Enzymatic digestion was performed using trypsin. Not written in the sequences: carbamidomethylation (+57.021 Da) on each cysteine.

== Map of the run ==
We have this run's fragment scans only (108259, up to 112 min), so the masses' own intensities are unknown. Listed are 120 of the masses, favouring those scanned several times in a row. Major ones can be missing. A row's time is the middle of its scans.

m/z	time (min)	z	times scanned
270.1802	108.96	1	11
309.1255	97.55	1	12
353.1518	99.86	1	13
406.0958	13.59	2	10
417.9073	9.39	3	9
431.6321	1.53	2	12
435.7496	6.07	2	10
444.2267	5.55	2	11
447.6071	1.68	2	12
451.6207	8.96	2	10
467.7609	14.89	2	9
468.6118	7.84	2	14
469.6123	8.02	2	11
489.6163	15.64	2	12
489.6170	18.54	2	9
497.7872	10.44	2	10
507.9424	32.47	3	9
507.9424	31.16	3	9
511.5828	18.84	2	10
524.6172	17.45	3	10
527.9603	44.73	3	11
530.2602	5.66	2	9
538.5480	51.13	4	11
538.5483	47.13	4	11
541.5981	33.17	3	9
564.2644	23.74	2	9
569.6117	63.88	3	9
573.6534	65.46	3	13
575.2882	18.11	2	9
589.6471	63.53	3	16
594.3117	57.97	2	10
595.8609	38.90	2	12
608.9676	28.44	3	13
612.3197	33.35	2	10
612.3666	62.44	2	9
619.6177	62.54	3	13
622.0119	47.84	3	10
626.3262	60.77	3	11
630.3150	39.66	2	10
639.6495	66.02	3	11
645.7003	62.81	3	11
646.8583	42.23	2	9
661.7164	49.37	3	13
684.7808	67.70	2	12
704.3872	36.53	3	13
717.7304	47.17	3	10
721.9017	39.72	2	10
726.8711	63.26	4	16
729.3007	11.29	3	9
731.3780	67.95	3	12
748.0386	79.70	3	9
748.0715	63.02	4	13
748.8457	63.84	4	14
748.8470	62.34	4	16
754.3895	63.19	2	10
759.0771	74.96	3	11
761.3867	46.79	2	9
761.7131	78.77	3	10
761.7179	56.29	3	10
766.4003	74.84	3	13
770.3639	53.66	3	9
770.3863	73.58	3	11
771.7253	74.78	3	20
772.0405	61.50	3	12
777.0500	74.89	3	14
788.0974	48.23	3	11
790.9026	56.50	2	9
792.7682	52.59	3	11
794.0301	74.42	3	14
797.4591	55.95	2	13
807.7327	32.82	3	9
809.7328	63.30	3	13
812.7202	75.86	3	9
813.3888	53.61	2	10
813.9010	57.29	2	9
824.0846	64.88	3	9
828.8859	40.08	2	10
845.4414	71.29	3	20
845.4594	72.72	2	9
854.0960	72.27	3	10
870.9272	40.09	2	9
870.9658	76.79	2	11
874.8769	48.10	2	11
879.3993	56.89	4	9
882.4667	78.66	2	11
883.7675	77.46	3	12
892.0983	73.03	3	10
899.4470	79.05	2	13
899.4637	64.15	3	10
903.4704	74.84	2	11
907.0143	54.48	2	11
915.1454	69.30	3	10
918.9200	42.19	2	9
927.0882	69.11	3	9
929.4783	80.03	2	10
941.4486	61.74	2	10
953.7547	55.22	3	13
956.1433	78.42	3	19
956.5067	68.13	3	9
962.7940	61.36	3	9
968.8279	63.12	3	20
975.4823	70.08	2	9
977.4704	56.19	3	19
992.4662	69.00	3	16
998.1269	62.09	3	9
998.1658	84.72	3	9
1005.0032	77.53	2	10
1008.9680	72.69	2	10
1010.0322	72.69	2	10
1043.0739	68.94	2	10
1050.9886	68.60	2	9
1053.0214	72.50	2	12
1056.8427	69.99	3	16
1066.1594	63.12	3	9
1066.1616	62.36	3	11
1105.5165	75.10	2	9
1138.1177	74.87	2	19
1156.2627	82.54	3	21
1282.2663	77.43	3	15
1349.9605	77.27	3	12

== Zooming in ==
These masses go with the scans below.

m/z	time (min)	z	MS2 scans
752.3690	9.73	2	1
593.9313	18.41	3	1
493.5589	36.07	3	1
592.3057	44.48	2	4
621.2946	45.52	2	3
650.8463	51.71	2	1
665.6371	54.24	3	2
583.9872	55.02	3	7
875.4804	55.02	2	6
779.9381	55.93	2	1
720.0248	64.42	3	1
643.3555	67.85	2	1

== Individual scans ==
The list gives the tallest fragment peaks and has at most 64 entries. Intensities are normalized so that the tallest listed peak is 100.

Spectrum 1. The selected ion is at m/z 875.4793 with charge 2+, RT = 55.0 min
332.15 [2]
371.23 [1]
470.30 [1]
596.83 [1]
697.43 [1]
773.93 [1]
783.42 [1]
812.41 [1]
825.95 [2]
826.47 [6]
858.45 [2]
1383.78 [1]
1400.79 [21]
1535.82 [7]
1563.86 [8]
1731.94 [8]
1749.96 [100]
Annotation: 371.23 [y3 +RPV], 470.30 [y4 +V], 697.43 [y6 +NI], 826.47 [y7 +E], 1400.79 [y12], 1563.86 [y13 +Y], 825.95 [y14^2+ +S], 1535.82 [b13], 1383.78 [y12-NH3], 773.93 [y13-NH3^2+], 332.15 [b3-H2O], 1749.96 [parent]
Leading candidate: VSYPINHIENIVRPV 90%

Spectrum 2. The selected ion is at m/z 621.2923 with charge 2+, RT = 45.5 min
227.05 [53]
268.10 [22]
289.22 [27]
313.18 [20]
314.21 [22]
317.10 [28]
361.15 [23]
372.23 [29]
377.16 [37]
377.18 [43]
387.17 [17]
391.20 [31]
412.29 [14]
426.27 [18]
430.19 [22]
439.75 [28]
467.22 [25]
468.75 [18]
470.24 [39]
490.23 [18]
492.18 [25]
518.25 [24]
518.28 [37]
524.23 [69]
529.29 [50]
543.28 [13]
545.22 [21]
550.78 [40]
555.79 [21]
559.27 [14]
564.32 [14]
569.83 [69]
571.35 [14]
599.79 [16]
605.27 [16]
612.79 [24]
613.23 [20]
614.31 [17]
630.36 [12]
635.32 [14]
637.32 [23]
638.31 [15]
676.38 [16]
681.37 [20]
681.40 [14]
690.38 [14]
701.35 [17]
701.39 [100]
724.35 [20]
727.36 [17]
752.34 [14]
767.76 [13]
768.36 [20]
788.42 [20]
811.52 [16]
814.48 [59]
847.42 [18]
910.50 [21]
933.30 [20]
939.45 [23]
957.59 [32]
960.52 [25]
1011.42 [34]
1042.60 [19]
Annotation: 377.16 [y3 +KDD], 524.23 [y4 +F], 637.32 [y5 +I], 768.36 [y6 +M], 314.21 [b3 +IVT], 605.27 [b5 +CM], 1011.42 [y8-H2O], 847.42 [b7-H2O], 612.79 [parent-NH3^2+]
Leading candidate: IVTCMIFKDD 98%

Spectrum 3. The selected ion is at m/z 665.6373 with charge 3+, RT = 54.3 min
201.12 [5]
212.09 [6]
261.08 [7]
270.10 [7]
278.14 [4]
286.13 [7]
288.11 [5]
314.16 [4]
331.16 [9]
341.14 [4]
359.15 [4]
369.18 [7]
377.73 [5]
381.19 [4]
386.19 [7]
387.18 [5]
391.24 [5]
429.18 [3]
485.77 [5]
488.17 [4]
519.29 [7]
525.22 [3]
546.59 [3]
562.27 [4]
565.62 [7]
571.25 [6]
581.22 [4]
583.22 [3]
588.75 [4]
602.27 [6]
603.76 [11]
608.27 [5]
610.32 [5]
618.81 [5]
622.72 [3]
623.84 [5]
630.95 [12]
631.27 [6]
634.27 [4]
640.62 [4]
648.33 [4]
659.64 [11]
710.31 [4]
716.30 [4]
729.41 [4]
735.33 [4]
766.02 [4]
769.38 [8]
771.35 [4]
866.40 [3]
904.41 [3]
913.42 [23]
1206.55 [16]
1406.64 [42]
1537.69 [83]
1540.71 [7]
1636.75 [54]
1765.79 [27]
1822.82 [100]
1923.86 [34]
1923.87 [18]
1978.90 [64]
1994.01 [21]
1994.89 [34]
Annotation: 391.24 [y3 +LMK], 519.29 [y5 +GA], 648.33 [y6 +E], 1406.64 [y12], 1537.69 [y13 +M], 1636.75 [y14 +V], 1765.79 [y15 +E], 1822.82 [y16 +G], 1923.87 [y17 +T], 359.15 [b4], 341.14 [b4-H2O], 571.25 [b6-H2O], 331.16 [a4], 659.64 [parent-H2O^3+], 1994.89 [parent], 201.12 [int. SI], 387.18 [int. TGEV], 525.22 [int. ICHN]
Leading candidate: ATGEVMSICHNFEGALMK 99%

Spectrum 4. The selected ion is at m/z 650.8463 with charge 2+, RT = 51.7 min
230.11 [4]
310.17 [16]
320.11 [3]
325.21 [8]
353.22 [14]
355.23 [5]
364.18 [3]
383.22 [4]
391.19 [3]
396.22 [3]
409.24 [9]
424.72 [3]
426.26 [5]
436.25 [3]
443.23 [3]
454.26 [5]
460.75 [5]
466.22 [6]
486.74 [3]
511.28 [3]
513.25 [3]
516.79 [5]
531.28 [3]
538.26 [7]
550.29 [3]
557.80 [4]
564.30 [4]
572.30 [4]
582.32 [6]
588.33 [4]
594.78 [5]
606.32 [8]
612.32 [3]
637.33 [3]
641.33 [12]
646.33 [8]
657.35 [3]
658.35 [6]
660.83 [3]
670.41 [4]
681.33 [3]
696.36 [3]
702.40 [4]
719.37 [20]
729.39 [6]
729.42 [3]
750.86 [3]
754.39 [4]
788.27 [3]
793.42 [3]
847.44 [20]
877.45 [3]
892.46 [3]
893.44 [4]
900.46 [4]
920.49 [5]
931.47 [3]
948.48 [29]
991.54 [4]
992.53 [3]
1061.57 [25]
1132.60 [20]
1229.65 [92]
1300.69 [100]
Annotation: 310.17 [y2 +YK], 409.24 [y3 +V], 572.30 [y4 +Y], 719.37 [y5 +F], 847.44 [y6 +Q], 948.48 [y7 +T], 1061.57 [y8 +L], 531.28 [y8^2+], 1132.60 [y9 +A], 1229.65 [y10 +P], 353.22 [b4], 454.26 [b5 +T], 582.32 [b6 +Q], 729.39 [b7 +F], 892.46 [b8 +Y], 931.47 [y7-NH3], 466.22 [y7-NH3^2+], 557.80 [y9-H2O^2+], 606.32 [y10-H2O^2+], 436.25 [b5-H2O], 1300.69 [parent], 538.26 [int. QFYV], 658.35 [int. PALTQF]
Leading candidate: APALTQFYVYK 99%

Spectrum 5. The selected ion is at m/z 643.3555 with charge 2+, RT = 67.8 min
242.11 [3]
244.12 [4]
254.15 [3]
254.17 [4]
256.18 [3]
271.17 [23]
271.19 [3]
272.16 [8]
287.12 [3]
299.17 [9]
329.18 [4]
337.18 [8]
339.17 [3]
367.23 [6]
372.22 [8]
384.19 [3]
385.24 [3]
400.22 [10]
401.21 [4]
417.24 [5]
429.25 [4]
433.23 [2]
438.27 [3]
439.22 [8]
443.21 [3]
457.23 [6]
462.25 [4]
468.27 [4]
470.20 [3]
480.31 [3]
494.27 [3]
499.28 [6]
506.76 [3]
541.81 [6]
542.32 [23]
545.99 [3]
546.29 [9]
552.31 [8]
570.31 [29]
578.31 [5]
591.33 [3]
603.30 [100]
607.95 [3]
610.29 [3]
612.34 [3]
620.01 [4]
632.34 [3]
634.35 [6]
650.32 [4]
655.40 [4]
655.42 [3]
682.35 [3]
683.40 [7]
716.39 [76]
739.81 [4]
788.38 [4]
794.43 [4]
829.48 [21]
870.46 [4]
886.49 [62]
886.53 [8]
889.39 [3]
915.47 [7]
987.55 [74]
Annotation: nothing assigned
Leading candidate: no confident match

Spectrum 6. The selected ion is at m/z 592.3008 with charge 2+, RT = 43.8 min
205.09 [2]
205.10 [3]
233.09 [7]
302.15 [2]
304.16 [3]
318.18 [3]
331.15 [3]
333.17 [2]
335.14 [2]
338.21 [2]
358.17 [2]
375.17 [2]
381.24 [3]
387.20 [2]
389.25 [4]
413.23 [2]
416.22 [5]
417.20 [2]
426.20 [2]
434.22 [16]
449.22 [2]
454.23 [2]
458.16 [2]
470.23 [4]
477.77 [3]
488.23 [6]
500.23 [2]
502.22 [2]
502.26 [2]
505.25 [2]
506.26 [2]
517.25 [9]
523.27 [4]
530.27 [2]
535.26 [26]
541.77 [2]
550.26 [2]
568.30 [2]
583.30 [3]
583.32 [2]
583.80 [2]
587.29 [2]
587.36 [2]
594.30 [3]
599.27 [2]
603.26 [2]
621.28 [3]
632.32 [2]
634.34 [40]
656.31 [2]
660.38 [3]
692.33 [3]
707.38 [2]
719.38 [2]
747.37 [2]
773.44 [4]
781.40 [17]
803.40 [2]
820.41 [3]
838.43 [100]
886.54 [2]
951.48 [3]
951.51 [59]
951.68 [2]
Annotation: 333.17 [y3 +DAK], 434.22 [y4 +T], 535.26 [y5 +T], 634.34 [y6 +V], 781.40 [y7 +F], 838.43 [y8 +G], 951.51 [y9 +L], 541.77 [y10^2+ +M], 233.09 [b2 +TM], 550.26 [b5 +LGF], 416.22 [y4-H2O], 417.20 [y4-NH3], 517.25 [y5-H2O], 820.41 [y8-H2O], 205.10 [a2], 318.18 [a3], 583.30 [parent-H2O^2+], 583.80 [parent-NH3^2+], 302.15 [int. MLG], 304.16 [int. GFV], 449.22 [int. MLGF]
Leading candidate: TMLGFVTTDAK 99%

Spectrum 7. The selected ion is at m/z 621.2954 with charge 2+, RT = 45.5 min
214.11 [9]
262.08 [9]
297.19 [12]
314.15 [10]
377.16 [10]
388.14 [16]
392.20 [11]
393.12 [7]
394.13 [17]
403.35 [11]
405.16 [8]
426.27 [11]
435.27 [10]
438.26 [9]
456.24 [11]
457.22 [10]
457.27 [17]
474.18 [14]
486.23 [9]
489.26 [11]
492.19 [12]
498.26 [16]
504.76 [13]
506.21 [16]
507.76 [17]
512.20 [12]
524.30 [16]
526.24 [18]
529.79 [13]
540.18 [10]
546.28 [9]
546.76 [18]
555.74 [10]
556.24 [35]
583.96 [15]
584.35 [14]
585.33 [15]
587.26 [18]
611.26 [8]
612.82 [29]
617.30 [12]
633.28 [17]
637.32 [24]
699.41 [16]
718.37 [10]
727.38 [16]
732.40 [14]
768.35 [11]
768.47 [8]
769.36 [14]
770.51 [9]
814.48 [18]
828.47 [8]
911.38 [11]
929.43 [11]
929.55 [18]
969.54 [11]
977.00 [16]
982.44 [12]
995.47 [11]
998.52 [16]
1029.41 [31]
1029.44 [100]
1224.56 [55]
Annotation: 637.32 [y5], 768.35 [y6 +M], 1029.44 [y8 +TC], 718.37 [b6], 911.38 [y7-NH3], 506.21 [y8-H2O^2+], 555.74 [y9-H2O^2+], 556.24 [y9-NH3^2+], 456.24 [b4-H2O], 546.28 [b9-NH3^2+], 392.20 [int. MIF]
Leading candidate: IVTCMIFKDD 75%

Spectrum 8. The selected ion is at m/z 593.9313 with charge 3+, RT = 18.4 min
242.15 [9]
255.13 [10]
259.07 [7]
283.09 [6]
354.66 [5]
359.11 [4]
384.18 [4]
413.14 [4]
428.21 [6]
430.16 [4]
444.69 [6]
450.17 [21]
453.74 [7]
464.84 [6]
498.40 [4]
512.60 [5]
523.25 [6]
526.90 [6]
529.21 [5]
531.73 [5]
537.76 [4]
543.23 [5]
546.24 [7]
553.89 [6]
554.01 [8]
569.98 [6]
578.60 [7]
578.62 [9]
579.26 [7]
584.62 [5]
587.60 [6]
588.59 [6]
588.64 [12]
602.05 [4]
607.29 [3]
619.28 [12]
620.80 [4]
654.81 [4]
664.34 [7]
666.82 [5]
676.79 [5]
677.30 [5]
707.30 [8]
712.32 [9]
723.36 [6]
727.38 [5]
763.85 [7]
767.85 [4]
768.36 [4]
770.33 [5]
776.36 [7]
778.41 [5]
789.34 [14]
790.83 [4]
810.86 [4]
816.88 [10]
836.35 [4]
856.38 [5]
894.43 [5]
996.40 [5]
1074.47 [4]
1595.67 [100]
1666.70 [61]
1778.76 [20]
Annotation: 450.17 [y3 +DCR], 707.30 [y6 +TGV], 836.35 [y7 +E], 996.40 [y8 +C], 619.28 [y10^2+ +LK], 676.79 [y11^2+ +D], 712.32 [y12^2+ +A], 1595.67 [y14 +GD], 1666.70 [y15 +A], 242.15 [b3 +LAG], 428.21 [b5 +DA], 543.23 [b6 +D], 789.34 [y14-H2O^2+], 579.26 [b11-NH3^2+], 607.29 [b12-H2O^2+]
Leading candidate: LAGDADLKCETGVDCR 99%

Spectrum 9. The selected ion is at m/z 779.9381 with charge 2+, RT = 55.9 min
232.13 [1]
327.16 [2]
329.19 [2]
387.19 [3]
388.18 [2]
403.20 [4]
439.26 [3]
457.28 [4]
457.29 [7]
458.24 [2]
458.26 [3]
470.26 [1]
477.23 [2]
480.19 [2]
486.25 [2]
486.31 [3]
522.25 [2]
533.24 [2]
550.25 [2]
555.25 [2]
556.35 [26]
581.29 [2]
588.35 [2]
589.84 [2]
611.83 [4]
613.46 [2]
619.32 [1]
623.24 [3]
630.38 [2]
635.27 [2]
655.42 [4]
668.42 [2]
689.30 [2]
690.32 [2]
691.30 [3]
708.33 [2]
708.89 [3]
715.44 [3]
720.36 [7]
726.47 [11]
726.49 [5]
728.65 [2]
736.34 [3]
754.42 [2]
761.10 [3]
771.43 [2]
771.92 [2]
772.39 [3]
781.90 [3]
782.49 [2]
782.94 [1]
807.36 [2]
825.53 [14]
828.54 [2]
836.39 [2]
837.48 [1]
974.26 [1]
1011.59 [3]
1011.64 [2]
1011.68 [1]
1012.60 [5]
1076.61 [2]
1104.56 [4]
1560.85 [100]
Annotation: nothing assigned
Leading candidate: unassigned

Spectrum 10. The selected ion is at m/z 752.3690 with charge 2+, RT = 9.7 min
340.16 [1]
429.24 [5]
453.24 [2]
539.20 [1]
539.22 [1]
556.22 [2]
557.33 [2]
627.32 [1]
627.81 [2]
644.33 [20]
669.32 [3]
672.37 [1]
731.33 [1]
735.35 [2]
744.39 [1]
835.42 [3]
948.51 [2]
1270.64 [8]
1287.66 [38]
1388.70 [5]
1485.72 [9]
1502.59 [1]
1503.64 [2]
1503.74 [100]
Annotation: nothing assigned
Leading candidate: unknown

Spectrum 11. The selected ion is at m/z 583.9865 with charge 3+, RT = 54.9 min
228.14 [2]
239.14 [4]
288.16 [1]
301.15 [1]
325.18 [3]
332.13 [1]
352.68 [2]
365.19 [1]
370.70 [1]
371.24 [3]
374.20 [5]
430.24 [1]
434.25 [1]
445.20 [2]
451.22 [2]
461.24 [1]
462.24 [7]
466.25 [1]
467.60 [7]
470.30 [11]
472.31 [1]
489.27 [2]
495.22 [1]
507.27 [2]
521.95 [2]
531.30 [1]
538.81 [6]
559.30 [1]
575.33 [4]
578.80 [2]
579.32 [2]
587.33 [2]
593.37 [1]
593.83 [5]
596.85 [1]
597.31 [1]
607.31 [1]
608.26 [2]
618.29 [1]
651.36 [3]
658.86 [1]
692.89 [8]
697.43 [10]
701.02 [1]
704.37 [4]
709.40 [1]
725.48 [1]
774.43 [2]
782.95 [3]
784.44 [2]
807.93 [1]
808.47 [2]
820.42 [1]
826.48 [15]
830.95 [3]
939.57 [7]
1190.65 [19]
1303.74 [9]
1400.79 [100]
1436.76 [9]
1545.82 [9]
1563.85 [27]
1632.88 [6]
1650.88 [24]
The same neutral mass as scan 1, at another charge and at about the same time. The peaks in common include that scan's y4, y6, y7, y12 and y13.
Annotation: 371.24 [y3 +RPV], 470.30 [y4 +V], 697.43 [y6 +NI], 826.48 [y7 +E], 939.57 [y8 +I], 538.81 [y9^2+ +H], 1190.65 [y10 +N], 1303.74 [y11 +I], 1400.79 [y12 +P], 467.60 [y12^3+], 1563.85 [y13 +Y], 1650.88 [y14 +S], 1632.88 [b14], 808.47 [y7-H2O], 587.33 [y10-NH3^2+], 1545.82 [y13-H2O], 807.93 [b14-H2O^2+], 325.18 [int. PIN], 461.24 [int. SYPI], 462.24 [int. PINH], 575.33 [int. PINHI], 704.37 [int. PINHIE]
Leading candidate: VSYPINHIENIVRPV 99%

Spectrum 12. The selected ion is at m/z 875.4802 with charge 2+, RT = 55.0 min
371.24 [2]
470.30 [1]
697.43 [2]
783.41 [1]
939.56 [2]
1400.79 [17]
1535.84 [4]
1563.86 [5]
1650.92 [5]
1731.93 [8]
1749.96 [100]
The same precursor as scan 1 and at about the same time. Recurring here: that scan's b13, y3, y4, y6, y12 and y13.
Annotation: 371.24 [y3 +RPV], 470.30 [y4 +V], 697.43 [y6 +NI], 939.56 [y8 +IE], 1400.79 [y12], 1563.86 [y13 +Y], 1650.92 [y14 +S], 1535.84 [b13], 1749.96 [parent]
Leading candidate: VSYPINHIENIVRPV 99%

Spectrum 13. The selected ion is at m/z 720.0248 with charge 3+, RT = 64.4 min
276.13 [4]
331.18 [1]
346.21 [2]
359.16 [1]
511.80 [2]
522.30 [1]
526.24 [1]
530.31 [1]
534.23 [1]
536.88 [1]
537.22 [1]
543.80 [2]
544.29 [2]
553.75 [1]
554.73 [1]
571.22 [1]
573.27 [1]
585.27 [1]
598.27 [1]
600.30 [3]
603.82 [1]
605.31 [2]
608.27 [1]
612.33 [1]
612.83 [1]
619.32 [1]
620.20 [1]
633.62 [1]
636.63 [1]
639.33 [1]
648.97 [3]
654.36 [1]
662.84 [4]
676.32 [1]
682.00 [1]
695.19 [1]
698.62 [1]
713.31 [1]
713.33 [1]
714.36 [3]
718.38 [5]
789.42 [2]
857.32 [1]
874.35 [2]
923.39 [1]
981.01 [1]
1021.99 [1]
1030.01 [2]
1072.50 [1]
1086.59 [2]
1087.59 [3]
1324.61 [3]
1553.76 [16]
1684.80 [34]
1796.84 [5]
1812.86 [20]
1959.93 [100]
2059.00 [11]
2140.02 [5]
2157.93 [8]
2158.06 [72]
Annotation: 619.32 [y5], 718.38 [y6 +V], 789.42 [y7 +A], 1086.59 [y10 +PTV], 543.80 [y10^2+], 612.33 [y11^2+ +H], 662.84 [y12^2+ +T], 1553.76 [y14 +ND], 1684.80 [y15 +M], 1812.86 [y16 +Q], 1959.93 [y17 +F], 2059.00 [y18 +V], 1030.01 [y18^2+], 346.21 [b3 +VVF], 605.31 [b5 +QM], 1072.50 [b9], 585.27 [b10^2+ +P], 603.82 [y11-NH3^2+], 676.32 [b12-H2O^2+], 714.36 [parent-NH3^3+], 2158.06 [parent], 612.83 [y11^2+ 13C]
Leading candidate: VVFQMNDTHPTVAVAELMR 99%

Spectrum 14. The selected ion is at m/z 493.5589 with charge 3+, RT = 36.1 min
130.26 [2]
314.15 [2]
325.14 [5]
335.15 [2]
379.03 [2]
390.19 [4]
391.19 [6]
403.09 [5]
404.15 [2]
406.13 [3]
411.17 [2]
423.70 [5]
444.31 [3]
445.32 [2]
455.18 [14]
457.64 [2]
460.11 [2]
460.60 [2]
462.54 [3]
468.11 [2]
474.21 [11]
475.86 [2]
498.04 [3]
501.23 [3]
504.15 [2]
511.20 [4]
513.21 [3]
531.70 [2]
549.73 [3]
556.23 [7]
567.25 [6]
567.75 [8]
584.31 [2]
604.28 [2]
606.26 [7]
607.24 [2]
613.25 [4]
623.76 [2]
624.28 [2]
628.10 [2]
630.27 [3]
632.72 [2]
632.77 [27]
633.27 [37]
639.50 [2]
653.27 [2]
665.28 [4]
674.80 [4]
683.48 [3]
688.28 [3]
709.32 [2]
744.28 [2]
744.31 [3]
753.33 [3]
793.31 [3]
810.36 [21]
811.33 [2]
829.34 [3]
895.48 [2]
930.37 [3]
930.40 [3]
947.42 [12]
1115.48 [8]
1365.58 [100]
Annotation: 390.19 [y4], 606.26 [y6 +SE], 753.33 [y7 +F], 810.36 [y8 +G], 947.42 [y9 +H], 474.21 [y9^2+], 567.25 [y10^2+ +W], 632.77 [y11^2+ +M], 1365.58 [y12 +T], 501.23 [y5-H2O], 930.40 [y9-NH3], 1115.48 [y10-H2O], 623.76 [y11-H2O^2+], 674.80 [y12-NH3^2+], 455.18 [int. MWH], 556.23 [int. TMWH], 633.27 [y11^2+ 13C]
Leading candidate: ITMWHGFSEADGK 99%

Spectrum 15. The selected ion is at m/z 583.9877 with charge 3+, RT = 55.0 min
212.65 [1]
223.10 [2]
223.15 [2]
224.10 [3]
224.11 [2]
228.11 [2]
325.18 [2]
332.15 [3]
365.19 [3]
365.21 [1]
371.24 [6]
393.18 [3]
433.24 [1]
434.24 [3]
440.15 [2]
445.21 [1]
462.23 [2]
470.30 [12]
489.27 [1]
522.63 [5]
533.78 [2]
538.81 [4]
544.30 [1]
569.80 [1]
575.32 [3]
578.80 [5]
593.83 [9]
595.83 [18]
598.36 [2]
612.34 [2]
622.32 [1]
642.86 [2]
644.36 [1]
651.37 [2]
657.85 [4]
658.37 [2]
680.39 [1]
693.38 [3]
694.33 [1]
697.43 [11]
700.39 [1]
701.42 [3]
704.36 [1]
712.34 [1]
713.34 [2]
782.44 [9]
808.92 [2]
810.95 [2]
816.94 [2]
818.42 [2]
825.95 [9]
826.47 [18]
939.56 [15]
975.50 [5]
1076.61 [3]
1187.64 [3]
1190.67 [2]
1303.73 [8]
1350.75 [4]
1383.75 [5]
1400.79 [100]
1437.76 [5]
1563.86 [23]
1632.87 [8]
The same neutral mass as scan 1, in a different charge state and at about the same time. The peaks in common include that scan's y3, y4, y6, y7, y12, y13 and y14^2+.
Annotation: 371.24 [y3 +RPV], 470.30 [y4 +V], 697.43 [y6 +NI], 826.47 [y7 +E], 939.56 [y8 +I], 1076.61 [y9 +H], 538.81 [y9^2+], 1190.67 [y10 +N], 595.83 [y10^2+], 1303.73 [y11 +I], 1400.79 [y12 +P], 1563.86 [y13 +Y], 782.44 [y13^2+], 825.95 [y14^2+ +S], 1632.87 [b14], 816.94 [b14^2+], 680.39 [y6-NH3], 1383.75 [y12-NH3], 332.15 [b3-H2O], 325.18 [int. PIN], 365.19 [int. INH], 575.32 [int. PINHI]
Leading candidate: VSYPINHIENIVRPV 99%

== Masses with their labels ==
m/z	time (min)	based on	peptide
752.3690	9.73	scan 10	not assigned
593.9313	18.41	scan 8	LAGDADLKCETGVDCR
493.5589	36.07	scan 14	ITMWHGFSEADGK
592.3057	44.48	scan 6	TMLGFVTTDAK
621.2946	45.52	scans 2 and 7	IVTCMIFKDD
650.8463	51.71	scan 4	APALTQFYVYK
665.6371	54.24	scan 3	ATGEVMSICHNFEGALMK
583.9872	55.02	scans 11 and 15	VSYPINHIENIVRPV
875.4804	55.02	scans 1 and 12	VSYPINHIENIVRPV
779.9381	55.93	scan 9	not assigned
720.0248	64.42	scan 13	VVFQMNDTHPTVAVAELMR
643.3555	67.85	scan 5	not assigned